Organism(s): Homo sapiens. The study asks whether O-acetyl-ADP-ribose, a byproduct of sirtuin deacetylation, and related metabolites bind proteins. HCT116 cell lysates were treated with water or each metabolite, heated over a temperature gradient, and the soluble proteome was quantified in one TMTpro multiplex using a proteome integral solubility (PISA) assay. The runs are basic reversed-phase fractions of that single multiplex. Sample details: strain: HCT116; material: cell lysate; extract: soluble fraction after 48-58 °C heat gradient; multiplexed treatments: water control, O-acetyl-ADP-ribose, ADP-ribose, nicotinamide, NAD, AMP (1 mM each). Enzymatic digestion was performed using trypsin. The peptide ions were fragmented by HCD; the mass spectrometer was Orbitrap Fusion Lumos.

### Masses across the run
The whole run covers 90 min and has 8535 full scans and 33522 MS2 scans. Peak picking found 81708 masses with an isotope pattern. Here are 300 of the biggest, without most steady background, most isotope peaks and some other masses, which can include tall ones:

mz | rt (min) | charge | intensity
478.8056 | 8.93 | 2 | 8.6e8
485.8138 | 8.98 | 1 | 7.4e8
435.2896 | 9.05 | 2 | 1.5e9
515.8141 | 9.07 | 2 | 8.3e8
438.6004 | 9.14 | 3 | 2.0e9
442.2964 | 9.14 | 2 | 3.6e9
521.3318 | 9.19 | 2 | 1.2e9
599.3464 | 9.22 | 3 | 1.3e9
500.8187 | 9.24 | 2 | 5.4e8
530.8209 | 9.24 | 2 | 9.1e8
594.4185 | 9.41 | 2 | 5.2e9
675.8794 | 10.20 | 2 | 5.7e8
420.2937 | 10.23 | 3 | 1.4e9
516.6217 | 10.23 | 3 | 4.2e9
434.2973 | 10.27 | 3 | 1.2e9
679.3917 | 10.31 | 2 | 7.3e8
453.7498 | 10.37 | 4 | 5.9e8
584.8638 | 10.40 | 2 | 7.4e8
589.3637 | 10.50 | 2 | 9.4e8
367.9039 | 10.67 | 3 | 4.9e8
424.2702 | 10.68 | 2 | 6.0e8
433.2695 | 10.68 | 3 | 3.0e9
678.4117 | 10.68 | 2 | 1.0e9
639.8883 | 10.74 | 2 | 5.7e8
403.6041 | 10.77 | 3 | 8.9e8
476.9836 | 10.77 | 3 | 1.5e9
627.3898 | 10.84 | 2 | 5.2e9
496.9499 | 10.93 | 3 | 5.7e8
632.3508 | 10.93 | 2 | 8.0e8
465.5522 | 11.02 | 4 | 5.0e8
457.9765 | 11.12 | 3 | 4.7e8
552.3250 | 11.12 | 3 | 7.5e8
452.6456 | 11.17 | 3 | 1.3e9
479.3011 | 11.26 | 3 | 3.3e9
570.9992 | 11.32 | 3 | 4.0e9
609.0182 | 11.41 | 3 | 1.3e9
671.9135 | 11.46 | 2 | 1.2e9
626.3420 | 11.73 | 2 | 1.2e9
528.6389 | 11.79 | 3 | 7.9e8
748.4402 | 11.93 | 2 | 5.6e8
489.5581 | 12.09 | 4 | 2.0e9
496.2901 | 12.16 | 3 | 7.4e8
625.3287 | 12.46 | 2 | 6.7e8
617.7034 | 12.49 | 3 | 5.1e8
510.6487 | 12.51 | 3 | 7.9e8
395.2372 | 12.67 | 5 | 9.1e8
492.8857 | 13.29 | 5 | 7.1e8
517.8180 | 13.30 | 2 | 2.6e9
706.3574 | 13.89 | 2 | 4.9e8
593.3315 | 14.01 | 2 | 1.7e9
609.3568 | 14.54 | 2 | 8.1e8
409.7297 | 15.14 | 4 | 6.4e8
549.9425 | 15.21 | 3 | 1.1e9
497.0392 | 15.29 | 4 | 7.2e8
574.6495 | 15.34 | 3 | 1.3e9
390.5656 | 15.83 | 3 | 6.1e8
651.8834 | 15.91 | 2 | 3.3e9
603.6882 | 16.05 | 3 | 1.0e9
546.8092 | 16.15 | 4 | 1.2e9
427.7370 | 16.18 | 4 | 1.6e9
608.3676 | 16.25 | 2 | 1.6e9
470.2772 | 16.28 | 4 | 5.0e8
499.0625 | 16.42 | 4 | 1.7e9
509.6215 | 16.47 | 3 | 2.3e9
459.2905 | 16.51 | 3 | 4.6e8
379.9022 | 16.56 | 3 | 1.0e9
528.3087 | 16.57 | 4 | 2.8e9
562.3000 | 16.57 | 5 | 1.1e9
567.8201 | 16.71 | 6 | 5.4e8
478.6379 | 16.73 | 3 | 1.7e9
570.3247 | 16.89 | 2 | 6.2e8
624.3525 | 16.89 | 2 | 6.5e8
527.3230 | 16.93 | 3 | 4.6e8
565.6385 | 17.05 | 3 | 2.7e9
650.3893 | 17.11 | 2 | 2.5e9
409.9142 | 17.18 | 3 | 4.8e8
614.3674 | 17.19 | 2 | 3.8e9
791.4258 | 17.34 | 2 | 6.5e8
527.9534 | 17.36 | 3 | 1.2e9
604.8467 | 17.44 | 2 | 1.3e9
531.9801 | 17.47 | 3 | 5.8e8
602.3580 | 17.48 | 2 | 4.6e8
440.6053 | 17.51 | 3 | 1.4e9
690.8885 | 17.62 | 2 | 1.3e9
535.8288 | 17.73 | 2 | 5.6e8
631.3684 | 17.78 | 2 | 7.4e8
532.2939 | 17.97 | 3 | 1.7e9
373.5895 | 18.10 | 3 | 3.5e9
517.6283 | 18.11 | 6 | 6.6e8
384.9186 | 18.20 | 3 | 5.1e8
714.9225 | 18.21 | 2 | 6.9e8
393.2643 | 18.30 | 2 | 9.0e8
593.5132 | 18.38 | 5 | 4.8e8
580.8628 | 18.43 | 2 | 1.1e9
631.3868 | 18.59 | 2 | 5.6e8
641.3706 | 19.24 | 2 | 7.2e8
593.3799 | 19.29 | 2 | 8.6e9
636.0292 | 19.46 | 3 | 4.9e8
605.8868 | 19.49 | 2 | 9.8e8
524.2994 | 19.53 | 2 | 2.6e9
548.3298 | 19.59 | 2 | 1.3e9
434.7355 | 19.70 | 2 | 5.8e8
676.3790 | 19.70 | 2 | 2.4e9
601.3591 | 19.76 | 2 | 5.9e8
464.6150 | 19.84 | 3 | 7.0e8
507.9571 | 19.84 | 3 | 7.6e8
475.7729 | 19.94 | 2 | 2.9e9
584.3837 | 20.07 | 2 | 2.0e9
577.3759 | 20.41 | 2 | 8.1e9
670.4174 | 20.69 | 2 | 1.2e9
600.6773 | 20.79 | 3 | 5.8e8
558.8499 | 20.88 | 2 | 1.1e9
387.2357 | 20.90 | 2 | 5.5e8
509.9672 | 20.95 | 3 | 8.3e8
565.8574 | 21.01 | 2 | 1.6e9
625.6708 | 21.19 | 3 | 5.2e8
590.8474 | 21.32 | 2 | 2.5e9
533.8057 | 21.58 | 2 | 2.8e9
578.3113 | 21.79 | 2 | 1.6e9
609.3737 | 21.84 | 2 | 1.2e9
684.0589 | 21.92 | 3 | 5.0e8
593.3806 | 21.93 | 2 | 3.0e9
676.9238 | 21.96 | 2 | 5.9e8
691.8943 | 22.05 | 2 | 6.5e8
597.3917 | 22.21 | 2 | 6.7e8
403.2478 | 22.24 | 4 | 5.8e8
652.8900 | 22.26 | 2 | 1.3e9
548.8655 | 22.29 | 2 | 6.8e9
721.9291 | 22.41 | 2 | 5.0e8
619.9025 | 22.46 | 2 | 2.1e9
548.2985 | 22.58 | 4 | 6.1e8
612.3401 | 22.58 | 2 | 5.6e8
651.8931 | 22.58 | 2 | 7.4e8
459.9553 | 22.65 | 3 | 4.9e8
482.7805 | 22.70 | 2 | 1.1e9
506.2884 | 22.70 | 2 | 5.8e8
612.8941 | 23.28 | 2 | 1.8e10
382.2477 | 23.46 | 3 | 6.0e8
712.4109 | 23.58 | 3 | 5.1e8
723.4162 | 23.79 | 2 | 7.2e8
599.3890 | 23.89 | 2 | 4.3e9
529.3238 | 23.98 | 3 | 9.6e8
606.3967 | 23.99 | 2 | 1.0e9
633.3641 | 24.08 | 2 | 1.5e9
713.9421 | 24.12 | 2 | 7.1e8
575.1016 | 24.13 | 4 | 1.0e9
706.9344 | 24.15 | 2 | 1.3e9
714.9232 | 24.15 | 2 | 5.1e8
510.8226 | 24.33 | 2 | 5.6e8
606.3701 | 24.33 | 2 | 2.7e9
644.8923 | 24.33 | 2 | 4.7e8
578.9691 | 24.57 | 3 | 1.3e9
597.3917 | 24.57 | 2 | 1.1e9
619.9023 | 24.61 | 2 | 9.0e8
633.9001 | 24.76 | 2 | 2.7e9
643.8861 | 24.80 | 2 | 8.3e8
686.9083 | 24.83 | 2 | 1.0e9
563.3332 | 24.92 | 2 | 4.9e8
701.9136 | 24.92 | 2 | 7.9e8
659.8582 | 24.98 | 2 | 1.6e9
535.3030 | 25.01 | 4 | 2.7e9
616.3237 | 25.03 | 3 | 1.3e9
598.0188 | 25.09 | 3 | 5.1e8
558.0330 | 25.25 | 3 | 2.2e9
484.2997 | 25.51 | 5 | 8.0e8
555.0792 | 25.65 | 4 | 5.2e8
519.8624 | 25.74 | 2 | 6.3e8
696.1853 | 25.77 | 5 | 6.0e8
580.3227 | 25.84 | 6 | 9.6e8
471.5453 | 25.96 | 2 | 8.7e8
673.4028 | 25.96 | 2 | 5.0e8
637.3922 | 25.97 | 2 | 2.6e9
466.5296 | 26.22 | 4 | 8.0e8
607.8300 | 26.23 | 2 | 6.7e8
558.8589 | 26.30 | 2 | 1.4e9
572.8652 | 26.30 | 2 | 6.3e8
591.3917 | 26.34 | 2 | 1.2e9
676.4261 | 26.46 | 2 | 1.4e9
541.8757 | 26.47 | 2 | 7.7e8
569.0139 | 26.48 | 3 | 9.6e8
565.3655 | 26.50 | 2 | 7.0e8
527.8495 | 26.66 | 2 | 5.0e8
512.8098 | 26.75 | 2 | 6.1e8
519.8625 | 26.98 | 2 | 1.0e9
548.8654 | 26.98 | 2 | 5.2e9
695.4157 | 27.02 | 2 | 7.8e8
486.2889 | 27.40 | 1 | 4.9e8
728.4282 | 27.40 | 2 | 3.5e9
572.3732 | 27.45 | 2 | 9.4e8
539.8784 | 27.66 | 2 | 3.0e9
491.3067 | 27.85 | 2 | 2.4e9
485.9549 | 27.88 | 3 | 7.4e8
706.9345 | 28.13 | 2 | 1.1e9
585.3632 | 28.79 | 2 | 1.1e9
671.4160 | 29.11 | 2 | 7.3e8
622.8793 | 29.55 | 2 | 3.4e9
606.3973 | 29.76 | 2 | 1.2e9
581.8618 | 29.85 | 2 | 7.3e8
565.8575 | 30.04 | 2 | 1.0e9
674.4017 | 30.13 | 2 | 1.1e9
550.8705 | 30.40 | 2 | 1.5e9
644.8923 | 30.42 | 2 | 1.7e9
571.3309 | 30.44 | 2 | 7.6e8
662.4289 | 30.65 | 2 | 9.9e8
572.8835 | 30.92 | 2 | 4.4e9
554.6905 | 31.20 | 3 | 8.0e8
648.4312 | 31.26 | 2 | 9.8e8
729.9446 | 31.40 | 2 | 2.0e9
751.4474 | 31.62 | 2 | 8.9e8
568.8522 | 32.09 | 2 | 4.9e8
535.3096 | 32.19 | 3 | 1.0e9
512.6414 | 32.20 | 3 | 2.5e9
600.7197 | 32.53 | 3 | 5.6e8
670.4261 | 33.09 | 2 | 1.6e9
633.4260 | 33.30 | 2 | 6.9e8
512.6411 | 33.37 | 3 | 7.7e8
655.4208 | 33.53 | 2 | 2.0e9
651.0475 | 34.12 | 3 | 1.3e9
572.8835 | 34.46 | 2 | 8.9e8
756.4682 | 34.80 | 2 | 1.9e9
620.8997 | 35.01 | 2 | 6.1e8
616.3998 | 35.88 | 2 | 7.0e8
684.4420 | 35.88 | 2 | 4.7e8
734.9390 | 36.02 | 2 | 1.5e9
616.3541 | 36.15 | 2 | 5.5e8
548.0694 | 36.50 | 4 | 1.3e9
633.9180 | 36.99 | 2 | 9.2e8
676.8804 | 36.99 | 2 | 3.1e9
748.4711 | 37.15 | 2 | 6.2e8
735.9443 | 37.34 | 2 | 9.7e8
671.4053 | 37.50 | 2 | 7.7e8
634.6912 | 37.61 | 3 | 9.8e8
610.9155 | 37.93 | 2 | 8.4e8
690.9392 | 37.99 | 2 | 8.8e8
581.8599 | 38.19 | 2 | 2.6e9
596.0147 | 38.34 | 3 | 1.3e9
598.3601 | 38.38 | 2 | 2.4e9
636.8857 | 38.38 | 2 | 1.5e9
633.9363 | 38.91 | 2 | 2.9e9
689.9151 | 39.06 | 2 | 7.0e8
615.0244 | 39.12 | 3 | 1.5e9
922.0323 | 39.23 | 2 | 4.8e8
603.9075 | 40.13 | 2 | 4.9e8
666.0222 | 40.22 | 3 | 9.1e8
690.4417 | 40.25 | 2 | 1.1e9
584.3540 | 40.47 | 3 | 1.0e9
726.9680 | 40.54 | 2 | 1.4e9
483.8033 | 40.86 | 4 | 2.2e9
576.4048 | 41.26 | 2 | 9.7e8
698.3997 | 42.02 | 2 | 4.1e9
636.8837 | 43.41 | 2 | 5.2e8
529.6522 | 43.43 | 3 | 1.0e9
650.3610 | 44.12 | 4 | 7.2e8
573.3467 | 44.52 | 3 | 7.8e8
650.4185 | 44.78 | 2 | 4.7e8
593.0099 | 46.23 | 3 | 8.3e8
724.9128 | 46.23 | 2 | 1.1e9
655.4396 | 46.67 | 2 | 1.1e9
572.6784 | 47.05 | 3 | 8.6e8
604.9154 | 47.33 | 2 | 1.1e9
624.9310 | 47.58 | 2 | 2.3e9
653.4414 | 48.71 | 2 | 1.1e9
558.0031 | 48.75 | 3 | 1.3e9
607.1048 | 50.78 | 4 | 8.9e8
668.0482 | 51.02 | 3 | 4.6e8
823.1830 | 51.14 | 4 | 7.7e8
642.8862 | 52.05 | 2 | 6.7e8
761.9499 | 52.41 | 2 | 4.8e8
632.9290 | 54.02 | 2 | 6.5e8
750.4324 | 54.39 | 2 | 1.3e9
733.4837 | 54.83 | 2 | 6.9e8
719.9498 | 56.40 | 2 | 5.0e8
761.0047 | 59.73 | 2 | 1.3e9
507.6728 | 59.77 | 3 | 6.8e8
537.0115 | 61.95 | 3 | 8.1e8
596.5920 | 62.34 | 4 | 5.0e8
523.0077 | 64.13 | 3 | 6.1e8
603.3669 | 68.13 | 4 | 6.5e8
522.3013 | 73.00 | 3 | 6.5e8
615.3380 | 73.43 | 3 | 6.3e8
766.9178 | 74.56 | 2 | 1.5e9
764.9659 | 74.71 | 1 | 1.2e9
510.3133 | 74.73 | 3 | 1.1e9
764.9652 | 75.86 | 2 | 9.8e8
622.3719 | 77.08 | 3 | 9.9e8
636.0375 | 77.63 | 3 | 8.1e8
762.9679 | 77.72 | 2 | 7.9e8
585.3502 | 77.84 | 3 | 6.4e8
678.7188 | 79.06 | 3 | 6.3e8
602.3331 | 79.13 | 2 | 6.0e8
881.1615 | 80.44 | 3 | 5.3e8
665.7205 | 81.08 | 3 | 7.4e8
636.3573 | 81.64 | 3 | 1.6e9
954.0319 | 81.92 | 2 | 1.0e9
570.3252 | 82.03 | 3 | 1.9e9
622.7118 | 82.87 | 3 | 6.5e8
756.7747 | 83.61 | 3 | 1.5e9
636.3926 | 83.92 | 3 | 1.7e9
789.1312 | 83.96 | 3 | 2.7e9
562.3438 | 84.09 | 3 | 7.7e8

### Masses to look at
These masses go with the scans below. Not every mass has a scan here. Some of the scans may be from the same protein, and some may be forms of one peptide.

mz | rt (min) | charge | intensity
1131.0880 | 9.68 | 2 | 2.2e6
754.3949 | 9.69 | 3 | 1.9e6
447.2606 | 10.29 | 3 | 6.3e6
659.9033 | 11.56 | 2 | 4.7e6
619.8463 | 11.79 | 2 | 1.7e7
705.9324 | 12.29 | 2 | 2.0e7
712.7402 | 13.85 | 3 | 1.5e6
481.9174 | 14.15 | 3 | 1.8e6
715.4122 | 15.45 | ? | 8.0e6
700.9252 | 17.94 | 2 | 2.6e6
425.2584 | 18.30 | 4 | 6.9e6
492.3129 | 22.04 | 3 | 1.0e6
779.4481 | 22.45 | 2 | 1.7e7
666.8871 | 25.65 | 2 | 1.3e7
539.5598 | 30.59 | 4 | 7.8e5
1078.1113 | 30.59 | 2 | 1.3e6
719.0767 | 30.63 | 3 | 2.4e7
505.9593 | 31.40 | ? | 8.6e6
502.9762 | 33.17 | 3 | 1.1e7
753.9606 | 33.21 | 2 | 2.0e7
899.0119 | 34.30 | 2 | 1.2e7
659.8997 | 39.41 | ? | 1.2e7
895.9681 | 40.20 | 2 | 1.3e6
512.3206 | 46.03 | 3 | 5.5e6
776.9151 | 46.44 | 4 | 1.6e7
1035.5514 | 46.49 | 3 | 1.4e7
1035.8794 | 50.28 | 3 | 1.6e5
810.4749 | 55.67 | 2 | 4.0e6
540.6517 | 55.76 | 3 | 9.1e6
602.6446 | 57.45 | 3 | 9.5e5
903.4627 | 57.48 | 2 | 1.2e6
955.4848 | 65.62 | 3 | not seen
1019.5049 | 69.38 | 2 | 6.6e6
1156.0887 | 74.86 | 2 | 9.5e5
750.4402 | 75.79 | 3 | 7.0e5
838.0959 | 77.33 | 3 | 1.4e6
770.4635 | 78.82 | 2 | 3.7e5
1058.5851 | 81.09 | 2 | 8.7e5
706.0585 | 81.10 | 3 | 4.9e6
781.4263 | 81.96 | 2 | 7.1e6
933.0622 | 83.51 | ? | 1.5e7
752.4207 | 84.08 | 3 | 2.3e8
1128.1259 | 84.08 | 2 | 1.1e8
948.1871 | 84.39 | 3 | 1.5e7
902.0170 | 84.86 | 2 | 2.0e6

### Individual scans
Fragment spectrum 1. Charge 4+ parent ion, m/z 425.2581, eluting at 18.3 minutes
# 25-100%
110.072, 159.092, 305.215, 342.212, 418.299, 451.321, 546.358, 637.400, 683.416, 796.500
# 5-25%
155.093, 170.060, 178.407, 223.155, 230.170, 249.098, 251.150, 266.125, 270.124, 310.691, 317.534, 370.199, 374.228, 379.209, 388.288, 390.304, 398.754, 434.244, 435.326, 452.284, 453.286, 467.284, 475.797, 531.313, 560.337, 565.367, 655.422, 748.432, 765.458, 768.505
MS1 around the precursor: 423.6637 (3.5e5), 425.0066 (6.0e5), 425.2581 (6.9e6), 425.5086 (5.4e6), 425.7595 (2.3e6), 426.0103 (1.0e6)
Best match: [+304.2071]-LQHLHQWK[+304.2071], 99%
Fragment annotation: imm(H) at 110.072; imm(W) at 159.092; internal-HL-CO at 223.155; internal-HL at 251.150; internal-QH at 266.125; cleaved tag at 305.215; y2-NH3^2 at 310.691; b3^2 at 342.212; internal-QHL at 379.209; a1 at 390.304; b4^2 at 398.754; b1 at 418.299; y1 at 451.321; b5^2 at 467.284; b6^2 at 531.313; b2 at 546.358; y2 at 637.400; a3 at 655.422; b3 at 683.416; y3-NH3 at 748.432; y3 at 765.458; a4 at 768.505; b4 at 796.500

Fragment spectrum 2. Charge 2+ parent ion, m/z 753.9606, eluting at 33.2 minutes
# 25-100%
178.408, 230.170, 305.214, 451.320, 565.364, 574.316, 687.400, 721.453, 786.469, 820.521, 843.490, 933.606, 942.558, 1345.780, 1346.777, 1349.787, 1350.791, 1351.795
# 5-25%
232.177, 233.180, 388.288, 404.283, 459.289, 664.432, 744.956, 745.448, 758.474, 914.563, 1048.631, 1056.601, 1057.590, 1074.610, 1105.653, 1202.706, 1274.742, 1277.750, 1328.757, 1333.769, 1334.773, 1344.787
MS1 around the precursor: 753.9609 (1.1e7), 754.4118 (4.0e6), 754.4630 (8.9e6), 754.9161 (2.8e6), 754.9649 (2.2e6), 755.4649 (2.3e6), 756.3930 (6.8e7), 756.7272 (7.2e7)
Best match: [+304.2071]-PGDLVGVNK[+304.2071], 99%
Fragment annotation: cleaved tag at 305.214; y1 at 451.320; b2 at 459.289; y2 at 565.364; b3 at 574.316; y3 at 664.432; b4 at 687.400; y4 at 721.453; parent-H2O^2 at 744.956; parent-NH3^2 at 745.448; a5 at 758.474; b5 at 786.469; y5 at 820.521; b6 at 843.490; a7 at 914.563; y6 at 933.606; b7 at 942.558; y7 at 1048.631; b8 at 1056.601; y8 at 1105.653

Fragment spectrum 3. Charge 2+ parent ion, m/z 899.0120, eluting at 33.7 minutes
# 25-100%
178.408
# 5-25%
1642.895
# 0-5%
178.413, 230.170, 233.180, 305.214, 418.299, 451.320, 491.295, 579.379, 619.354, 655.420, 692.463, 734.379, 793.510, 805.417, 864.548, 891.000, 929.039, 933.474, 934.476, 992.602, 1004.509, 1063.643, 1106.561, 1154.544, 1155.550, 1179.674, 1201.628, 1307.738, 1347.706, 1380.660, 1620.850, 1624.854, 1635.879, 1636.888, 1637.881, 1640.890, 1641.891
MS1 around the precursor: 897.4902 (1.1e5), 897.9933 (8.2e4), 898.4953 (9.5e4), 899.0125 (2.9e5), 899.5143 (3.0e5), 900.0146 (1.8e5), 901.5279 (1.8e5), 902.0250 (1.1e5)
Best match: [+304.2071]-WQDAQATLQK[+304.2071], 90%
Fragment annotation: cleaved tag at 305.214; y1 at 451.320; b1 at 491.295; y2 at 579.379; b2 at 619.354; y3 at 692.463; b3 at 734.379; y4 at 793.510; b4 at 805.417; y5 at 864.548; b5 at 933.474; y6 at 992.602; b6 at 1004.509; y7 at 1063.643; b8-NH3 at 1201.628

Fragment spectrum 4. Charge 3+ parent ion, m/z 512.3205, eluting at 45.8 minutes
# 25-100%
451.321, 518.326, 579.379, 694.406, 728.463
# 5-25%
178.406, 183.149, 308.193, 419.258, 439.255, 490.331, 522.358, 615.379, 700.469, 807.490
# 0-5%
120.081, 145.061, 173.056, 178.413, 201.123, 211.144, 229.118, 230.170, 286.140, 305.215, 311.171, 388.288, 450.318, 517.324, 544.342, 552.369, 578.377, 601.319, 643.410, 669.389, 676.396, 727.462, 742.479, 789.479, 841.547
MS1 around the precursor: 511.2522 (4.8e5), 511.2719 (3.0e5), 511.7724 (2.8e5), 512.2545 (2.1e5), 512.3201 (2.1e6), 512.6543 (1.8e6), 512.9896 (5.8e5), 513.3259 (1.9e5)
Best match: [+304.2071]-NVPIIDGAK[+304.2071], 99%
Fragment annotation: internal-DG-CO at 145.061; internal-DG at 173.056; internal-PI-CO at 183.149; internal-ID-CO at 201.123; internal-PI at 211.144; internal-ID at 229.118; internal-IDG at 286.140; cleaved tag at 305.215; b1 at 419.258; internal-PIID at 439.255; y1 at 451.321; a2 at 490.331; b2 at 518.326; y2 at 522.358; y3 at 579.379; b3 at 615.379; y4-H2O at 676.396; y4 at 694.406; a4 at 700.469; b4 at 728.463; y5-H2O at 789.479; y5 at 807.490; b5 at 841.547

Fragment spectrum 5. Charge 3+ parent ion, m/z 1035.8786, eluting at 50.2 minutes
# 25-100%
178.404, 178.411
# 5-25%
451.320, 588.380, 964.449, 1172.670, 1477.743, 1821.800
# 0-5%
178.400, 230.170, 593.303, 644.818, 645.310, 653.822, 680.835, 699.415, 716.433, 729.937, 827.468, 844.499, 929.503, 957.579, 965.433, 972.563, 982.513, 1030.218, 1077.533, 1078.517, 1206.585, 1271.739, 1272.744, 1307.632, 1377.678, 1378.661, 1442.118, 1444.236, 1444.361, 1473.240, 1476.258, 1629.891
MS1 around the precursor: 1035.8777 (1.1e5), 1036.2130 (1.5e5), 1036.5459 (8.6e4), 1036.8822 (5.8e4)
Best match: [+304.2071]-C[+57.0215]QNEQLQ[+0.9840]TAVTQQVSQIQQHK[+304.2071], 35%; [+304.2071]-C[+57.0215]QNEQLQTAVTQ[+0.9840]QVSQIQQHK[+304.2071], 20%; [+304.2071]-C[+57.0215]QNEQLQTAVTQQ[+0.9840]VSQIQQHK[+304.2071], 15%; [+304.2071]-C[+57.0215]QN[+0.9840]EQLQTAVTQQVSQIQQHK[+304.2071], 10%
The doubt is over which residue is modified.
Fragment annotation under the best match: y1 at 451.320; y2 at 588.380; b2 at 593.303; y3-NH3 at 699.415; y3 at 716.433; y4-NH3 at 827.468; y4 at 844.499; y5 at 957.579; b5 at 964.449; b6 at 1077.533; y7 at 1172.670; b7 at 1206.585; y8 at 1271.739; y8 isotope at 1272.744; b8 at 1307.632; b9 at 1378.661

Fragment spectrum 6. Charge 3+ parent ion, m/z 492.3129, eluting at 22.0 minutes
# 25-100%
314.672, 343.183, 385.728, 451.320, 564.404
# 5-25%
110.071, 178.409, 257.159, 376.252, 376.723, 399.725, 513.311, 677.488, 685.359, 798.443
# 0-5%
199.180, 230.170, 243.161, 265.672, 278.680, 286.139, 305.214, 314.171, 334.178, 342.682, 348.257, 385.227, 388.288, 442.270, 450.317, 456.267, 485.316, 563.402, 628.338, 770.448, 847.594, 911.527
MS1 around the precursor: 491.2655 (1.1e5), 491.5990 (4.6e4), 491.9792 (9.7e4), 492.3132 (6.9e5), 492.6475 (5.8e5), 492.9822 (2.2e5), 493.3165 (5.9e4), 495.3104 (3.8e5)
Best match: [+304.2071]-AHDGIILK[+304.2071], 99%
Fragment annotation: imm(H) at 110.071; b2^2 at 257.159; internal-DGI at 286.139; cleaved tag at 305.214; b3^2 at 314.672; b4-H2O^2 at 334.178; b4^2 at 343.183; a1 at 348.257; b1 at 376.252; b5^2 at 399.725; y1 at 451.320; b6^2 at 456.267; a2 at 485.316; b2 at 513.311; y2 at 564.404; b3 at 628.338; y3 at 677.488; b4 at 685.359; a5 at 770.448; b5 at 798.443; y5 at 847.594; b6 at 911.527

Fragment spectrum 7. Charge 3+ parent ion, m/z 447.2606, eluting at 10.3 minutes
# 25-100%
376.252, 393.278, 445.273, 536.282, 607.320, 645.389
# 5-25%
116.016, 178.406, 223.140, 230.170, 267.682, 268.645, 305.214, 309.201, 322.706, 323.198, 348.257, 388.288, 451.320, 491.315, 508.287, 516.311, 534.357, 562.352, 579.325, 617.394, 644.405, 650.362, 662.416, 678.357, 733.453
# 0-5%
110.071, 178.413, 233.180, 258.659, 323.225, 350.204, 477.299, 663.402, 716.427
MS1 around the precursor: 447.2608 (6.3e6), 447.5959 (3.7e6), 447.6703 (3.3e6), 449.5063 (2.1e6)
Best match: [+304.2071]-AC[+57.0215]AAQT[-18.0106]K[+304.2071], 90%
Fragment annotation: y2^2 at 267.682; cleaved tag at 305.214; y3-H2O^2 at 322.706; y3-NH3^2 at 323.198; a1 at 348.257; b1 at 376.252; y1 at 451.320; a2 at 508.287; y2 at 534.357; b2 at 536.282; a3 at 579.325; b3 at 607.320; y3-H2O at 644.405; y3-NH3 at 645.389; a4 at 650.362; y3 at 662.416; b4 at 678.357; y4-NH3 at 716.427; y4 at 733.453

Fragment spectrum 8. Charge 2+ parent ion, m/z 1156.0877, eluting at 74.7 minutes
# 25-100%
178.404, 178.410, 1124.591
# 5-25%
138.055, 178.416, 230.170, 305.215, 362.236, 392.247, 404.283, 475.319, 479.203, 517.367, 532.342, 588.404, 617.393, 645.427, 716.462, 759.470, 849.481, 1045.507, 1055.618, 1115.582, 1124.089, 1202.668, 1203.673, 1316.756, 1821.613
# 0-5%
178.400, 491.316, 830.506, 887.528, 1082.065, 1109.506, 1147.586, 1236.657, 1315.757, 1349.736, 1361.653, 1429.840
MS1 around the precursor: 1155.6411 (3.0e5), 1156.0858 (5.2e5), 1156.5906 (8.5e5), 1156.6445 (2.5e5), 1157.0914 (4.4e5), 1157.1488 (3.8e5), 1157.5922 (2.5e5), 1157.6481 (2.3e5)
Best match: [+304.2071]-GLGLNQTVDLLM[+15.9949]QESGC[+57.0215]R, 90%
Fragment annotation: cleaved tag at 305.215; b1 at 362.236; b2 at 475.319; y4 at 479.203; b3 at 532.342; b4 at 645.427; b5 at 759.470; b6 at 887.528; y9-CH4SO at 1045.507; y9 at 1109.506; parent-CH4SO^2 at 1124.089; parent-NH3^2 at 1147.586; b9 at 1202.668; b9 isotope at 1203.673; b10 at 1315.757; b10 isotope at 1316.756

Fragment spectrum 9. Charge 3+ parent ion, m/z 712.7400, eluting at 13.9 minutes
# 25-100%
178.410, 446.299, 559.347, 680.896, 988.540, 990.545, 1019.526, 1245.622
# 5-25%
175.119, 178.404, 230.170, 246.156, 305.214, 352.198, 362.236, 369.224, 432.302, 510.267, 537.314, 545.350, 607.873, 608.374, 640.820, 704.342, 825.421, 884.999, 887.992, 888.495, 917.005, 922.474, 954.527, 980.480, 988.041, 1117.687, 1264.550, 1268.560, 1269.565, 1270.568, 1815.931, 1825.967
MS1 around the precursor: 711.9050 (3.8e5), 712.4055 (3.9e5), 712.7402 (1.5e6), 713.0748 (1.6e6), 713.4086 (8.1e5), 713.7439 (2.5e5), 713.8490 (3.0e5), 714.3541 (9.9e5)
Best match: [+304.2071]-GPK[+304.2071]PEPPGSGSPAPPR, 99%
Fragment annotation: y1 at 175.119; cleaved tag at 305.214; y3-NH3 at 352.198; b1 at 362.236; y3 at 369.224; b3^2 at 446.299; y11^2 at 510.267; y5 at 537.314; b5^2 at 559.347; b6^2 at 607.873; b6^2 isotope at 608.374; y9 at 825.421; y15^2 at 887.992; y15^2 isotope at 888.495; y10 at 922.474; y11 at 1019.526; b5 at 1117.687; y13 at 1245.622

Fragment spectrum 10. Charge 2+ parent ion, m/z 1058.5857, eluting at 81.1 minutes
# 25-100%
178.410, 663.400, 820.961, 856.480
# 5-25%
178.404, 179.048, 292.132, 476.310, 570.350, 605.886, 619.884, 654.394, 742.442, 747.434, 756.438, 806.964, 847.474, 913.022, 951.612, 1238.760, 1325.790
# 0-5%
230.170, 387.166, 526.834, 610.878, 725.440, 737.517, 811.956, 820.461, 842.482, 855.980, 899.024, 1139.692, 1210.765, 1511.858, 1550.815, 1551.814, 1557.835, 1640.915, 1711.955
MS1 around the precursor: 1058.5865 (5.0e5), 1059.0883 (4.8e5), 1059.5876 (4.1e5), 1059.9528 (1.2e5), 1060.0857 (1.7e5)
Best match: [+304.2071]-K[+304.2071]VDTSVSWEALIC[+57.0215], 99%
Fragment annotation: y1 at 179.048; y2 at 292.132; internal-WEA at 387.166; b6-H2O^2 at 610.878; b6^2 at 619.884; b7-H2O^2 at 654.394; b7^2 at 663.400; b1 at 737.517; b8-H2O^2 at 747.434; b8^2 at 756.438; b9-H2O^2 at 811.956; b9^2 at 820.961; b10-H2O^2 at 847.474; b10^2 at 856.480; b11^2 at 913.022; b3 at 951.612; b5 at 1139.692; a6 at 1210.765; b6 at 1238.760; b7 at 1325.790; b8 at 1511.858; b9 at 1640.915; b10 at 1711.955

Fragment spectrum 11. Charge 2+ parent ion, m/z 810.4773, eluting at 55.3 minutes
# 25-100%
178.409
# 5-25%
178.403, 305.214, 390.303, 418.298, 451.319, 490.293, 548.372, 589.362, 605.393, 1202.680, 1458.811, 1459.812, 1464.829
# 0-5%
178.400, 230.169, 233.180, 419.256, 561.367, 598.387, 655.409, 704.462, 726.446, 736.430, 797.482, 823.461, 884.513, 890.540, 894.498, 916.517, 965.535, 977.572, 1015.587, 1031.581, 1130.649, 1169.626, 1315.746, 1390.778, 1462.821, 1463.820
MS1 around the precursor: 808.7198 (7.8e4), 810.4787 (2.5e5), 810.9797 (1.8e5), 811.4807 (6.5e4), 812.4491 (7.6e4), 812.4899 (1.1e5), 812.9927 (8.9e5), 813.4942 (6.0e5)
Best match: [+304.2071]-NAVFSAAGFK[+304.2071], 99%
Fragment annotation: cleaved tag at 305.214; b1 at 419.256; y1 at 451.319; b2 at 490.293; a3 at 561.367; b3 at 589.362; y2 at 598.387; y3 at 655.409; y4 at 726.446; b4 at 736.430; y5 at 797.482; b5 at 823.461; y6 at 884.513; b6 at 894.498; b7 at 965.535; y7 at 1031.581; y8 at 1130.649; b9 at 1169.626

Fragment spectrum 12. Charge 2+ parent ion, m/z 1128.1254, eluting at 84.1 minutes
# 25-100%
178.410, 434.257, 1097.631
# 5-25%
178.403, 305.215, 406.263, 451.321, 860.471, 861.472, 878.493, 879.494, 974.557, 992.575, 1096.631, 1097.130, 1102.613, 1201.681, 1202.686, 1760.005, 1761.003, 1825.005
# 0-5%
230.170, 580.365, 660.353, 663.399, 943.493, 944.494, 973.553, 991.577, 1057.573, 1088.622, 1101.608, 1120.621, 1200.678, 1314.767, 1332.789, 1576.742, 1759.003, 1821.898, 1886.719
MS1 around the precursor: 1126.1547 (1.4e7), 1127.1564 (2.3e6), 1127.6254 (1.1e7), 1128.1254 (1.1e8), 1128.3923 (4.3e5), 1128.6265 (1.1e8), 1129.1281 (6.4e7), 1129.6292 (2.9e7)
Best match: [+304.2071]-EPESILQVLSQM[+15.9949]EK[+304.2071], 99%
Fragment annotation: cleaved tag at 305.215; a1 at 406.263; b1 at 434.257; y1 at 451.321; y2 at 580.365; b3 at 660.353; y3-CH4SO at 663.399; b5 at 860.471; b5 isotope at 861.472; y5-CH4SO at 878.493; b6 at 973.553; b6 isotope at 974.557; y6-CH4SO at 991.577; b7 at 1101.608; b8 at 1200.678

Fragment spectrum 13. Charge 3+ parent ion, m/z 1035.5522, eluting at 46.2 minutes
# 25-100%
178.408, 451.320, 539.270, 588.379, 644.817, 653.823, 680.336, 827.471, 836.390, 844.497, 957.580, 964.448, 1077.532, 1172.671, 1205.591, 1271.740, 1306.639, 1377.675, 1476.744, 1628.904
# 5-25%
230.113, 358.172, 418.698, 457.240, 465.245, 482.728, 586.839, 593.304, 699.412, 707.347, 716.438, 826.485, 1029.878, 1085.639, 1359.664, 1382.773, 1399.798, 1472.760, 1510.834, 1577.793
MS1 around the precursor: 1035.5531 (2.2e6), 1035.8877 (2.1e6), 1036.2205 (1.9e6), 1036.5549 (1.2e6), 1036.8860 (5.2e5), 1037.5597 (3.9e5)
Best match: [+304.2071]-C[+57.0215]QNEQLQTAVTQQVSQIQQHK[+304.2071], 99%
Fragment annotation: internal-QT at 230.113; internal-TQQ at 358.172; y1 at 451.320; internal-VTQQ at 457.240; b1 at 465.245; y7^2 at 586.839; y2 at 588.379; b2 at 593.304; y3-NH3 at 699.412; b3 at 707.347; y3 at 716.438; y4-H2O at 826.485; y4-NH3 at 827.471; b4 at 836.390; y4 at 844.497; y5 at 957.580; b5 at 964.448; parent-NH3^3 at 1029.878; b6 at 1077.532; y6 at 1085.639; y7 at 1172.671; b7 at 1205.591; y8 at 1271.740; b8 at 1306.639; b9-H2O at 1359.664; b9 at 1377.675; y9-NH3 at 1382.773; y9 at 1399.798; b10 at 1476.744; y10-NH3 at 1510.834; b11 at 1577.793; y11 at 1628.904

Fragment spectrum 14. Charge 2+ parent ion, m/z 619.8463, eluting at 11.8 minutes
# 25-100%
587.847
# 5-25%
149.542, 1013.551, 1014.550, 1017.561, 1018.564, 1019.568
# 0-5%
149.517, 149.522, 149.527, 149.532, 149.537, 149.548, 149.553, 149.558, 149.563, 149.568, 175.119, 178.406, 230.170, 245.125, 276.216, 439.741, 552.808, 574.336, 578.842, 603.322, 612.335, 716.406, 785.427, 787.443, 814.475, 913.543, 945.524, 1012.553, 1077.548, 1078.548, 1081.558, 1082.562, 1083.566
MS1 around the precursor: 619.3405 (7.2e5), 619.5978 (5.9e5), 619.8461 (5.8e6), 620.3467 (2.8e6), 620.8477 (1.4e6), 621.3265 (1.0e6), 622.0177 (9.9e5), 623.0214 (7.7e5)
Best match: [+304.2071]-M[+15.9949]ALANGVSR, 90%
Fragment annotation: y1 at 175.119; y2-NH3 at 245.125; parent-CH4SO^2 at 587.847; y6 at 603.322; y7 at 716.406; y8 at 787.443; b6-CH4SO at 814.475; b7-CH4SO at 913.543

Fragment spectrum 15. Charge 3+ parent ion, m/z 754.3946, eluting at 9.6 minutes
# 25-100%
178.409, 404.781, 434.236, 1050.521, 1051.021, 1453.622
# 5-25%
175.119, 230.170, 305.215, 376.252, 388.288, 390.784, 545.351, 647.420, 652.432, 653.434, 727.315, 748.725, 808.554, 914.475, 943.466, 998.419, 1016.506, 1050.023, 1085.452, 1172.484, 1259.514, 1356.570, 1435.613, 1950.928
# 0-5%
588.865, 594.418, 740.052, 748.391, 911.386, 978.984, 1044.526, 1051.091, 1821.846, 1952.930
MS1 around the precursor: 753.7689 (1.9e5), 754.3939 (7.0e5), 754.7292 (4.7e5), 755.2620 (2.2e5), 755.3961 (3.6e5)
Best match: [+304.2071]-AK[+304.2071]PPSSSSTC[+57.0215]TDSATR, 99%
Fragment annotation: y1 at 175.119; cleaved tag at 305.215; b1 at 376.252; b2^2 at 404.781; y4 at 434.236; b5^2 at 545.351; b6^2 at 588.865; y14^2 at 727.315; parent-H2O^3 at 748.391; parent-NH3^3 at 748.725; b2 at 808.554; y8 at 911.386; b12^2 at 914.475; y15^2 at 943.466; y9 at 998.419; y10 at 1085.452; y11 at 1172.484; y12 at 1259.514; y13 at 1356.570; y14-H2O at 1435.613; y14 at 1453.622

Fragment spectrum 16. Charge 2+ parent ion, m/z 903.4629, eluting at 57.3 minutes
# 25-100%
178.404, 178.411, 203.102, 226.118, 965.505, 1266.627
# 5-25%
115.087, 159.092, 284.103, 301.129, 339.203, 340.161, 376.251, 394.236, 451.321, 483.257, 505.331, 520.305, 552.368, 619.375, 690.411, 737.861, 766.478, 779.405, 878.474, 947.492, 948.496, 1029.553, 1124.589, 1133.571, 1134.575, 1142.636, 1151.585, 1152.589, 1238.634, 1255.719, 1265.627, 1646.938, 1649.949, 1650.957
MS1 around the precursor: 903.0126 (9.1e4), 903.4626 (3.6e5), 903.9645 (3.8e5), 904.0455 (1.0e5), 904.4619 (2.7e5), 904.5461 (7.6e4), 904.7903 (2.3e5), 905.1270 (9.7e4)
Best match: [+304.2071]-TVNC[+57.0215]VSWNPQIPS, 99%
Fragment annotation: imm(W) at 159.092; y2 at 203.102; internal-PQI at 339.203; internal-NPQ at 340.161; b2 at 505.331; b3 at 619.375; b4 at 779.405; b5 at 878.474; b6-H2O at 947.492; b6-H2O isotope at 948.496; b6 at 965.505; b7-H2O at 1133.571; b7 at 1151.585; b7 isotope at 1152.589; b8 at 1265.627

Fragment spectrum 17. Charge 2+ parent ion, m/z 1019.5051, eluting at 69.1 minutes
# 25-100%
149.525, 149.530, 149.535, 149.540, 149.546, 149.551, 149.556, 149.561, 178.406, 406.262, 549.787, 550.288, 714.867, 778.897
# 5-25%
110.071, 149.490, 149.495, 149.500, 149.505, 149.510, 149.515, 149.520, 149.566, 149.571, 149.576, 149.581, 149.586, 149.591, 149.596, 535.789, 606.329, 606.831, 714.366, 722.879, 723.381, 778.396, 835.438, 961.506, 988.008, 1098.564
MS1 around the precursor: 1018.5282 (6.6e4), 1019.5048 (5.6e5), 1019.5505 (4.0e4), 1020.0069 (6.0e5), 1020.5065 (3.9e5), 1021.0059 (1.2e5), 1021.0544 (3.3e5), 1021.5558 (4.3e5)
Best match: [+304.2071]-TPGTWNHITDQIGM[+15.9949]F, 70%
Fragment annotation: imm(H) at 110.071; b1 at 406.262; b7^2 at 549.787; b7^2 isotope at 550.288; b8^2 at 606.329; b8^2 isotope at 606.831; b10^2 at 714.366; b10^2 isotope at 714.867; b11^2 at 778.396; b6 at 961.506; b7 at 1098.564

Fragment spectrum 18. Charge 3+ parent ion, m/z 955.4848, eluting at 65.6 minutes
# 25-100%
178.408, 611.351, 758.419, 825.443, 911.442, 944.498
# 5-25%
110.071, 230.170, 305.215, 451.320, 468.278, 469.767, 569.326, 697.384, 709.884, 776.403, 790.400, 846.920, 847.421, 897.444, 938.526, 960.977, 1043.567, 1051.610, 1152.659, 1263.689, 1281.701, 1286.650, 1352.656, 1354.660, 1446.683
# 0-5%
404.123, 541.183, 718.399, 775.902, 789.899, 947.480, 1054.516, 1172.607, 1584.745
Best match: [+304.2071]-YTQQILTEHC[+57.0215]NEVWFC[+57.0215]K[+304.2071], 99%
Fragment annotation: imm(H) at 110.071; cleaved tag at 305.215; internal-C[+57.0215]NE at 404.123; y1 at 451.320; b1 at 468.278; internal-EHC[+57.0215]N at 541.183; b2 at 569.326; y2 at 611.351; b3 at 697.384; b9^2 at 709.884; y3 at 758.419; b10^2 at 789.899; b10^2 isotope at 790.400; b4 at 825.443; b11^2 at 846.920; b11^2 isotope at 847.421; b12^2 at 911.442; b5 at 938.526; y4 at 944.498; b13^2 at 960.977; y5 at 1043.567; b6 at 1051.610; b7 at 1152.659; y6 at 1172.607; b8-H2O at 1263.689; b8 at 1281.701; y7 at 1286.650; y8 at 1446.683

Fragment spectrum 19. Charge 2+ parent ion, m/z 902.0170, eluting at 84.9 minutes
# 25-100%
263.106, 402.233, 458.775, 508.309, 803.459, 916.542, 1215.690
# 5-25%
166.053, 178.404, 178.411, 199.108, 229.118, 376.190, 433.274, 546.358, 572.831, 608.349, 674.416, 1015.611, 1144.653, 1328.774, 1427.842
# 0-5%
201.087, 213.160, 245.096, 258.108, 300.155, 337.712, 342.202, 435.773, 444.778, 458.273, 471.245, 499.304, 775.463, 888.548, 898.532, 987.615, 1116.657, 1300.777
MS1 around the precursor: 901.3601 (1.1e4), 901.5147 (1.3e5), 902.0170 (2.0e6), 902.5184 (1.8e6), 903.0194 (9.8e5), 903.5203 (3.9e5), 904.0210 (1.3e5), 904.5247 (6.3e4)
Best match: [+304.2071]-QIQELVEAIVLPM[+15.9949], 95%
Fragment annotation: y1 at 166.053; y2-CH4SO at 199.108; internal-EA at 201.087; internal-LV at 213.160; internal-VE at 229.118; y2-H2O at 245.096; internal-QE at 258.108; y2 at 263.106; internal-VEA at 300.155; internal-ELV at 342.202; y3 at 376.190; b1 at 433.274; internal-ELVE at 471.245; b2 at 546.358; b3 at 674.416; a4 at 775.463; b4 at 803.459; a5 at 888.548; b5-H2O at 898.532; b5 at 916.542; a6 at 987.615; b6 at 1015.611; a7 at 1116.657; b7 at 1144.653; b8 at 1215.690; a9 at 1300.777; b9 at 1328.774; b10 at 1427.842

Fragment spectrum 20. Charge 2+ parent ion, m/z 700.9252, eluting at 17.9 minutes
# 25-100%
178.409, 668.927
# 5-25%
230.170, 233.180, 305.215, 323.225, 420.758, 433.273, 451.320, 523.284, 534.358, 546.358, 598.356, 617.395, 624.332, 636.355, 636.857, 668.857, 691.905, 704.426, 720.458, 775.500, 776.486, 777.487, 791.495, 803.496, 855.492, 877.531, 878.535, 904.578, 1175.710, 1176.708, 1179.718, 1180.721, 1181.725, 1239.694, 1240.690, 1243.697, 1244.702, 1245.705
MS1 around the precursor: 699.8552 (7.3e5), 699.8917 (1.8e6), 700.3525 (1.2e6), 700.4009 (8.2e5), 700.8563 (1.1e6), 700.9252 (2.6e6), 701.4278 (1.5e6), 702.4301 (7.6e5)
Best match: [+304.2071]-QIASVM[+15.9949]K[+304.2071], 99%
Fragment annotation: cleaved tag at 305.215; b1 at 433.273; y1 at 451.320; y2-CH4SO at 534.358; b2 at 546.358; y2 at 598.356; b3 at 617.395; parent-CH4SO^2 at 668.927; b4 at 704.426; y4-CH4SO at 720.458; a5 at 775.500; y5-CH4SO at 791.495; b5 at 803.496; y5 at 855.492; y6-CH4SO at 904.578

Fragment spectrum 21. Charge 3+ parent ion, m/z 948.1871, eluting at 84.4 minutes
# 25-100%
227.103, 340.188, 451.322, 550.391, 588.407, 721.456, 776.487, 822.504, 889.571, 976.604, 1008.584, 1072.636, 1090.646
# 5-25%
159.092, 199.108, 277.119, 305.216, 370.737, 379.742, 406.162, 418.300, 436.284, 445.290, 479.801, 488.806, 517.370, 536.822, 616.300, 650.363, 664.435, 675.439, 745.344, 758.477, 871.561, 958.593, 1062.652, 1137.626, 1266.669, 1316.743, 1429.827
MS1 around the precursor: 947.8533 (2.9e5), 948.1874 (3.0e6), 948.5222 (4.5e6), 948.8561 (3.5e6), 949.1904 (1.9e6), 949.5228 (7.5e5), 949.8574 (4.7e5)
Best match: [+304.2071]-IVASTLSNPELFEEWTGNVK[+304.2071], 99%
Fragment annotation: imm(W) at 159.092; internal-PE-CO at 199.108; internal-PE at 227.103; internal-FE at 277.119; cleaved tag at 305.216; internal-PEL at 340.188; internal-FEE at 406.162; b1 at 418.300; y1 at 451.322; b2 at 517.370; y2 at 550.391; b3 at 588.407; internal-PELFE at 616.300; y3 at 664.435; b4 at 675.439; y4 at 721.456; internal-PELFEE at 745.344; b5-H2O at 758.477; b5 at 776.487; y5 at 822.504; b6-H2O at 871.561; b6 at 889.571; b7-H2O at 958.593; b7 at 976.604; y6 at 1008.584; a8 at 1062.652; b8-H2O at 1072.636; b8 at 1090.646; y7 at 1137.626; y8 at 1266.669; b10 at 1316.743; b11 at 1429.827

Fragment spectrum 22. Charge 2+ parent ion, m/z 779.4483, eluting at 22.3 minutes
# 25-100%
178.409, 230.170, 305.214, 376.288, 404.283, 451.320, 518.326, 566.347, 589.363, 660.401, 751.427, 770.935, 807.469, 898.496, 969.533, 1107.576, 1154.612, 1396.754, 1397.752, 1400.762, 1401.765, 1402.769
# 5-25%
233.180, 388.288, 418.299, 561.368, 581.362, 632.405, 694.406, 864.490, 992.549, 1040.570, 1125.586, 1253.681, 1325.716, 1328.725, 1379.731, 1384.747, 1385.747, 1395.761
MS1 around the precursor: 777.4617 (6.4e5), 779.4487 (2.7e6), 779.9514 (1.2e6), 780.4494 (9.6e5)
Best match: [+304.2071]-VNAAFGQDK[+304.2071], 99%
Fragment annotation: cleaved tag at 305.214; a1 at 376.288; b1 at 404.283; y1 at 451.320; b2 at 518.326; a3 at 561.368; y2 at 566.347; b3 at 589.363; a4 at 632.405; b4 at 660.401; y3 at 694.406; y4 at 751.427; parent-NH3^2 at 770.935; b5 at 807.469; b6 at 864.490; y5 at 898.496; y6 at 969.533; b7 at 992.549; y7 at 1040.570; b8 at 1107.576; y8 at 1154.612

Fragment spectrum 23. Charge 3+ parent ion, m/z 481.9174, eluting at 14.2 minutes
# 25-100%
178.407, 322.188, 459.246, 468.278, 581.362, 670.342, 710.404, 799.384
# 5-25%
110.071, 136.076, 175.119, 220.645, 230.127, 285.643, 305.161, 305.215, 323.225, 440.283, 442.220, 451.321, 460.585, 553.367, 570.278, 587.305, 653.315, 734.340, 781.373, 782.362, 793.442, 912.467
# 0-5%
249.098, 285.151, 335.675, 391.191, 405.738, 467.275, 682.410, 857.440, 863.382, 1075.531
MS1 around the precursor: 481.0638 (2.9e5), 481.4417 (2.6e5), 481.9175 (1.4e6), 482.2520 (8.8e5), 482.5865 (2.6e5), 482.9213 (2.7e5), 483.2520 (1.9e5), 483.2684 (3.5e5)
Best match: [+304.2071]-YIEM[+15.9949]QHFR, 99%
Fragment annotation: imm(H) at 110.071; imm(Y) at 136.076; y1 at 175.119; y3^2 at 230.127; y4-NH3^2 at 285.643; y2-NH3 at 305.161; cleaved tag at 305.215; y2 at 322.188; a1 at 440.283; y3-NH3 at 442.220; y3 at 459.246; parent-CH4SO^3 at 460.585; b1 at 468.278; a2 at 553.367; y4-NH3 at 570.278; b2 at 581.362; y4 at 587.305; y5-CH4SO at 670.342; a3 at 682.410; b3 at 710.404; y5 at 734.340; b4-CH4SO at 793.442; y6-CH4SO at 799.384; b4 at 857.440; y6 at 863.382; y7-CH4SO at 912.467

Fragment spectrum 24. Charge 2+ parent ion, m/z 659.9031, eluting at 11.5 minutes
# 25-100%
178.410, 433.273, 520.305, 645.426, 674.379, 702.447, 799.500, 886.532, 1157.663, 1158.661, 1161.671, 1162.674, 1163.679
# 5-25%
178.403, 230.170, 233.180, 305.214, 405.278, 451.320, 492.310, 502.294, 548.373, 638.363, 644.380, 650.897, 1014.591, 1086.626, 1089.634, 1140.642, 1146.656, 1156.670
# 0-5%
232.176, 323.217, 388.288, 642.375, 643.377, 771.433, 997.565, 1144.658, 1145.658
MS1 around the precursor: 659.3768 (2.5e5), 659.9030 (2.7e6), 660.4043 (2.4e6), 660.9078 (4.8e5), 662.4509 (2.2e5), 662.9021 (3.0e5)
Best match: [+304.2071]-QSPGPPK[+304.2071], 99%
Fragment annotation: cleaved tag at 305.214; a1 at 405.278; b1 at 433.273; y1 at 451.320; a2 at 492.310; b2-H2O at 502.294; b2 at 520.305; y2 at 548.373; y3 at 645.426; parent-H2O^2 at 650.897; b4 at 674.379; y4 at 702.447; b5 at 771.433; y5 at 799.500; y6 at 886.532

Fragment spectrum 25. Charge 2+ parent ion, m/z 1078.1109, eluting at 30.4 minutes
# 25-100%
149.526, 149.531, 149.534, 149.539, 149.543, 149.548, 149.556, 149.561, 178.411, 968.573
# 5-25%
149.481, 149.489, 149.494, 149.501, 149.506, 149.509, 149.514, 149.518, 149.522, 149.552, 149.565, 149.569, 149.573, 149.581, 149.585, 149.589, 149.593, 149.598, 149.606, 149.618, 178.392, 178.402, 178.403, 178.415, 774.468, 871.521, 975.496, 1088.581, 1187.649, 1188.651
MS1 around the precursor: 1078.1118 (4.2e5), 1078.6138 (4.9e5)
Best match: [+304.2071]-HSQNGFIVPPPPEK[+304.2071], 90%
Fragment annotation: y4 at 774.468; y5 at 871.521; y6 at 968.573; b6 at 975.496; b7 at 1088.581; b8 at 1187.649; b8 isotope at 1188.651

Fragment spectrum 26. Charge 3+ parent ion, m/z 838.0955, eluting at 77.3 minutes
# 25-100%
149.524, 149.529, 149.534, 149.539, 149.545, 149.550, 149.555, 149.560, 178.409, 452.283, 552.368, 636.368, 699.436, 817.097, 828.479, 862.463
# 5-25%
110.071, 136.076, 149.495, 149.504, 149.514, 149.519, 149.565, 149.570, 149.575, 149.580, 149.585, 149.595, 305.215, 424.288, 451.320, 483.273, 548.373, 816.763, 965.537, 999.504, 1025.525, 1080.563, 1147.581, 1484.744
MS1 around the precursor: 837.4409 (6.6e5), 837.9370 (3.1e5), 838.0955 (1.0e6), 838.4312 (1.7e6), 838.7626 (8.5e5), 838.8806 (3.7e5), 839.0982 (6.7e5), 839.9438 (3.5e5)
Best match: [+304.2071]-FPSPEYM[+15.9949]IFDHEFTK[+304.2071], 99%
Fragment annotation: imm(H) at 110.071; imm(Y) at 136.076; cleaved tag at 305.215; a1 at 424.288; y1 at 451.320; b1 at 452.283; y5^2 at 483.273; y2 at 552.368; b3 at 636.368; y3 at 699.436; parent-CH4SO^3 at 816.763; y4 at 828.479; b5 at 862.463; y5 at 965.537; b6 at 1025.525; y6 at 1080.563

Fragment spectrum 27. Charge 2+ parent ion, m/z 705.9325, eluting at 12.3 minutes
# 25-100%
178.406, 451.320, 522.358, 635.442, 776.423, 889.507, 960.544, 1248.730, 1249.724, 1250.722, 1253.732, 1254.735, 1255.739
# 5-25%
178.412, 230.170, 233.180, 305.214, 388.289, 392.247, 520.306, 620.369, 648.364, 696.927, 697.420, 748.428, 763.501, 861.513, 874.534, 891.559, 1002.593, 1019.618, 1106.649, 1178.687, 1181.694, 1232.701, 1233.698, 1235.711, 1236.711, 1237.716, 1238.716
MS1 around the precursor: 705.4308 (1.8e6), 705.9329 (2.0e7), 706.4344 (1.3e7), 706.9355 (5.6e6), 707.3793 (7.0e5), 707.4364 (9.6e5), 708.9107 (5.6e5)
Best match: [+304.2071]-SQQQLAK[+304.2071], 99%
Fragment annotation: cleaved tag at 305.214; b1 at 392.247; y1 at 451.320; b2 at 520.306; y2 at 522.358; a3 at 620.369; y3 at 635.442; b3 at 648.364; parent-H2O^2 at 696.927; parent-NH3^2 at 697.420; a4 at 748.428; y4 at 763.501; b4 at 776.423; a5 at 861.513; y5-NH3 at 874.534; b5 at 889.507; y5 at 891.559; b6 at 960.544; y6-NH3 at 1002.593; y6 at 1019.618

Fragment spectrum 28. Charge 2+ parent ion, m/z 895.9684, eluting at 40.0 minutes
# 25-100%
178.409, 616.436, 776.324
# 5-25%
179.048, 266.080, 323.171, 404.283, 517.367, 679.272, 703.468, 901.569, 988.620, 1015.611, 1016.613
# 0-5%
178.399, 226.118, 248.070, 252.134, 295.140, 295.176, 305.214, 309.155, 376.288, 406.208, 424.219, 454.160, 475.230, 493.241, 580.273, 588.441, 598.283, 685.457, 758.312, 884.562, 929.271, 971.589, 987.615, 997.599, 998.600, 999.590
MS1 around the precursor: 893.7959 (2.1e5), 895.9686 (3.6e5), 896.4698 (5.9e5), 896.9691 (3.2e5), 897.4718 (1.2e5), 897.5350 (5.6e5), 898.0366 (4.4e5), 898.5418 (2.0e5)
Best match: [+304.2071]-VLVSPTNPPGATSSC[+57.0215], 99%
Fragment annotation: y1 at 179.048; internal-PGA at 226.118; y2-H2O at 248.070; internal-PPG at 252.134; y2 at 266.080; cleaved tag at 305.214; internal-NPP at 309.155; internal-PPGA at 323.171; a1 at 376.288; b1 at 404.283; internal-PPGAT at 424.219; y4 at 454.160; b2 at 517.367; a3 at 588.441; b3 at 616.436; y7 at 679.272; b4-H2O at 685.457; b4 at 703.468; y8-H2O at 758.312; y8 at 776.324; b6 at 901.569; a7 at 987.615; b7-H2O at 997.599; b7-H2O isotope at 998.600; b7 at 1015.611; b7 isotope at 1016.613

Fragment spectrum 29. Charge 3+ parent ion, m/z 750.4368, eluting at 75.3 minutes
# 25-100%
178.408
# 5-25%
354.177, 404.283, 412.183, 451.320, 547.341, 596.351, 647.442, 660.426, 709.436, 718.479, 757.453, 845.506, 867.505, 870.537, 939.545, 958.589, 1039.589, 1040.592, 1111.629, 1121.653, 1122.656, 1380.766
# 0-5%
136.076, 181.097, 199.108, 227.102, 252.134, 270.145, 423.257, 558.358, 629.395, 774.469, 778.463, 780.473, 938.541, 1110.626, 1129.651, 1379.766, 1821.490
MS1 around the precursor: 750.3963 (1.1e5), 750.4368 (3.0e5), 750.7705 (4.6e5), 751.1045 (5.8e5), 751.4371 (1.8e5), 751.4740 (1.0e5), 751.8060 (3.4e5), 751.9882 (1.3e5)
Best match: [+304.2071]-VPGAQLPTAATASALPGLGPR, 99%
Fragment annotation: internal-PTA-H2O at 252.134; internal-PTA at 270.145; internal-PGAQ at 354.177; b1 at 404.283; b3 at 558.358; y6 at 596.351; b4 at 629.395; y7 at 709.436; b5 at 757.453; y8 at 780.473; y9 at 867.505; b6 at 870.537; y10 at 938.541; y10 isotope at 939.545; y11 at 1039.589; y12 at 1110.626; b9-NH3 at 1122.656; y15 at 1379.766

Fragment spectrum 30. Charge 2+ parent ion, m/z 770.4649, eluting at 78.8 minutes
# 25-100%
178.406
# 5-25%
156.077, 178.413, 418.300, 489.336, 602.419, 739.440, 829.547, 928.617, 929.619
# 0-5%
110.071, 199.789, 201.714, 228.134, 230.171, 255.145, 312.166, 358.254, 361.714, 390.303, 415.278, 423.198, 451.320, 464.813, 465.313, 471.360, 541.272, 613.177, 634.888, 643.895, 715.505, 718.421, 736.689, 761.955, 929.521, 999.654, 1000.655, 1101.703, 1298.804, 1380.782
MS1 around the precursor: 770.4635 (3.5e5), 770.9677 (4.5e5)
Best match: [+304.2071]-LALLNVATQGVH, 99%
Fragment annotation: imm(H) at 110.071; y1 at 156.077; y2 at 255.145; y3 at 312.166; a1 at 390.303; b1 at 418.300; y4-NH3 at 423.198; b2 at 489.336; y5 at 541.272; b3 at 602.419; b4 at 715.505; parent-NH3^2 at 761.955; b5 at 829.547; b6 at 928.617; b7 at 999.654; b7 isotope at 1000.655

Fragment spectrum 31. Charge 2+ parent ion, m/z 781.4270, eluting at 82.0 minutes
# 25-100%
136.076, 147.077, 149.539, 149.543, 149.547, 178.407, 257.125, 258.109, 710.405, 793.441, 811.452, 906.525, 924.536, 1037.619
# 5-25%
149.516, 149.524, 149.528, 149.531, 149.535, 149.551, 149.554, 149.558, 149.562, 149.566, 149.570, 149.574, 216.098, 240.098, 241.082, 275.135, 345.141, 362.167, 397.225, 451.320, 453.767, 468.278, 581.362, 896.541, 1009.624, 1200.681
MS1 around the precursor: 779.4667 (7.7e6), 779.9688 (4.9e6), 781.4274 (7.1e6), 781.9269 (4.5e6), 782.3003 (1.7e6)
Best match: [+304.2071]-YLETLLYSQQ, 99%
Fragment annotation: imm(Y) at 136.076; y1 at 147.077; internal-SQ at 216.098; y2-H2O at 257.125; y2-NH3 at 258.109; y2 at 275.135; y3-NH3 at 345.141; y3 at 362.167; b1 at 468.278; b2 at 581.362; b3 at 710.405; b4-H2O at 793.441; b4 at 811.452; a5 at 896.541; b5-H2O at 906.525; b5 at 924.536; a6 at 1009.624; b6 at 1037.619; b7 at 1200.681

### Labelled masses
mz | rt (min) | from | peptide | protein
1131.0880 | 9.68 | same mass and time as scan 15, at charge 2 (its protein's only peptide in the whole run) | [+304.2071]-AK[+304.2071]PPSSSSTC[+57.0215]TDSATR | DTNBP1 (rests on one peptide)
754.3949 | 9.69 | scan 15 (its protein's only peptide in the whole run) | [+304.2071]-AK[+304.2071]PPSSSSTC[+57.0215]TDSATR | DTNBP1 (rests on one peptide)
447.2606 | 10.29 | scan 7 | [+304.2071]-AC[+57.0215]AAQT[-18.0106]K[+304.2071] | PSMC3
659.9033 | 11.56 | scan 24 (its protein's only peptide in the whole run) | [+304.2071]-QSPGPPK[+304.2071] | TMEM132A (rests on one peptide)
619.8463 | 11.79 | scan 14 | [+304.2071]-M[+15.9949]ALANGVSR | RTCA
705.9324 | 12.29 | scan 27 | [+304.2071]-SQQQLAK[+304.2071] | SNX1
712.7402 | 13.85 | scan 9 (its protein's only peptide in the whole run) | [+304.2071]-GPK[+304.2071]PEPPGSGSPAPPR | GPATCH8 (rests on one peptide)
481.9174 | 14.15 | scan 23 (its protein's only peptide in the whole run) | [+304.2071]-YIEM[+15.9949]QHFR | DHX36 (rests on one peptide)
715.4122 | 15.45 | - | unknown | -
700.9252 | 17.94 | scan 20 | [+304.2071]-QIASVM[+15.9949]K[+304.2071] | GOT1
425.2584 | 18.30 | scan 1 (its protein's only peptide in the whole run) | [+304.2071]-LQHLHQWK[+304.2071] | WARS2 (rests on one peptide)
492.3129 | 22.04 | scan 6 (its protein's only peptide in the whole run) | [+304.2071]-AHDGIILK[+304.2071] | IFT80 (rests on one peptide)
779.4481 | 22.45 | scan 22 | [+304.2071]-VNAAFGQDK[+304.2071] | PSMD2
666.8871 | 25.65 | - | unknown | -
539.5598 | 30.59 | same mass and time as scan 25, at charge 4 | [+304.2071]-HSQNGFIVPPPPEK[+304.2071] | SNX1
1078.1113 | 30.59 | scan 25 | [+304.2071]-HSQNGFIVPPPPEK[+304.2071] | SNX1
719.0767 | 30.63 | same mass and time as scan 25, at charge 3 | [+304.2071]-HSQNGFIVPPPPEK[+304.2071] | SNX1
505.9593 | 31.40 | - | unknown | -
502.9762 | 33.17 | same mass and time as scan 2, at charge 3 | [+304.2071]-PGDLVGVNK[+304.2071] | PSMC3
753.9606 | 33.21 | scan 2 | [+304.2071]-PGDLVGVNK[+304.2071] | PSMC3
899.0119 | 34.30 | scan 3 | [+304.2071]-WQDAQATLQK[+304.2071] | SNX1
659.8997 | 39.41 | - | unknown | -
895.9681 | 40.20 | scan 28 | [+304.2071]-VLVSPTNPPGATSSC[+57.0215] | USO1
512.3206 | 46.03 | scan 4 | [+304.2071]-NVPIIDGAK[+304.2071] | AKAP12
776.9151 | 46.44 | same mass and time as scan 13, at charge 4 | [+304.2071]-C[+57.0215]QNEQLQTAVTQQVSQIQQHK[+304.2071] | USO1
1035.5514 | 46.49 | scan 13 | [+304.2071]-C[+57.0215]QNEQLQTAVTQQVSQIQQHK[+304.2071] | USO1
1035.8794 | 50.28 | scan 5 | [+304.2071]-C[+57.0215]QNEQLQ[+0.9840]TAVTQQVSQIQQHK[+304.2071] (site uncertain) | USO1
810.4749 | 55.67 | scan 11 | [+304.2071]-NAVFSAAGFK[+304.2071] | GOT1
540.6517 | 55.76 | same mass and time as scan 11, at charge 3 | [+304.2071]-NAVFSAAGFK[+304.2071] | GOT1
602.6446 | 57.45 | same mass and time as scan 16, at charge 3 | [+304.2071]-TVNC[+57.0215]VSWNPQIPS | WDR26
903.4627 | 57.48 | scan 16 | [+304.2071]-TVNC[+57.0215]VSWNPQIPS | WDR26
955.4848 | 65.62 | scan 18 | [+304.2071]-YTQQILTEHC[+57.0215]NEVWFC[+57.0215]K[+304.2071] | WDR26
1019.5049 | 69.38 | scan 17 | [+304.2071]-TPGTWNHITDQIGM[+15.9949]F (uncertain) | GOT1, if the peptide is right
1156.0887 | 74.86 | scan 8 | [+304.2071]-GLGLNQTVDLLM[+15.9949]QESGC[+57.0215]R | WDR26
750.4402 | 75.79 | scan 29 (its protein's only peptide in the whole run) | [+304.2071]-VPGAQLPTAATASALPGLGPR | OSBPL7 (rests on one peptide)
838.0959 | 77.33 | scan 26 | [+304.2071]-FPSPEYM[+15.9949]IFDHEFTK[+304.2071] | USO1
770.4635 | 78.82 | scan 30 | [+304.2071]-LALLNVATQGVH | WDR26
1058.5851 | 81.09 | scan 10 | [+304.2071]-K[+304.2071]VDTSVSWEALIC[+57.0215] | AKAP12
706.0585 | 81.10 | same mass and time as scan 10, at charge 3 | [+304.2071]-K[+304.2071]VDTSVSWEALIC[+57.0215] | AKAP12
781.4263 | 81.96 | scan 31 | [+304.2071]-YLETLLYSQQ | SNX1
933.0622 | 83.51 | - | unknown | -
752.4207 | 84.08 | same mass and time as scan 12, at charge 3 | [+304.2071]-EPESILQVLSQM[+15.9949]EK[+304.2071] | GOT1
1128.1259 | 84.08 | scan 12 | [+304.2071]-EPESILQVLSQM[+15.9949]EK[+304.2071] | GOT1
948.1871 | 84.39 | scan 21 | [+304.2071]-IVASTLSNPELFEEWTGNVK[+304.2071] | GOT1
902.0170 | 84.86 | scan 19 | [+304.2071]-QIQELVEAIVLPM[+15.9949] | PSMC3

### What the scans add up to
- Scans 2, 7 and 19: 3 peptides of 26S proteasome regulatory subunit 6A (PSMC3, P17980). These scans cover residues 147-155, 194-206 and 239-245 of its 439 residues.
- Scans 3, 25, 27 and 31: 4 peptides of Sorting nexin-1 (SNX1, Q13596). These scans cover residues 201-214, 420-429 and 496-509 of its 522 residues.
- Scans 4 and 10: 2 peptides of A-kinase anchor protein 12 (AKAP12, Q02952). These scans cover residues 672-684 and 1379-1387 of its 1782 residues.
- Scans 5, 13, 26 and 28: 3 peptides of General vesicular transport factor p115 (USO1, O60763). These scans cover residues 289-303, 601-615 and 678-698 of its 962 residues.
- Scans 8, 16, 18 and 30: 4 peptides of WD repeat-containing protein 26 (WDR26, Q9H7D7). These scans cover residues 137-154, 346-362, 540-551 and 615-627 of its 661 residues.
- Scans 11, 12, 20 and 21: 4 peptides of Aspartate aminotransferase, cytoplasmic (GOT1, P17174). These scans cover residues 145-154, 208-214, 277-290 and 306-325 of its 413 residues. Scan 17 may belong here too.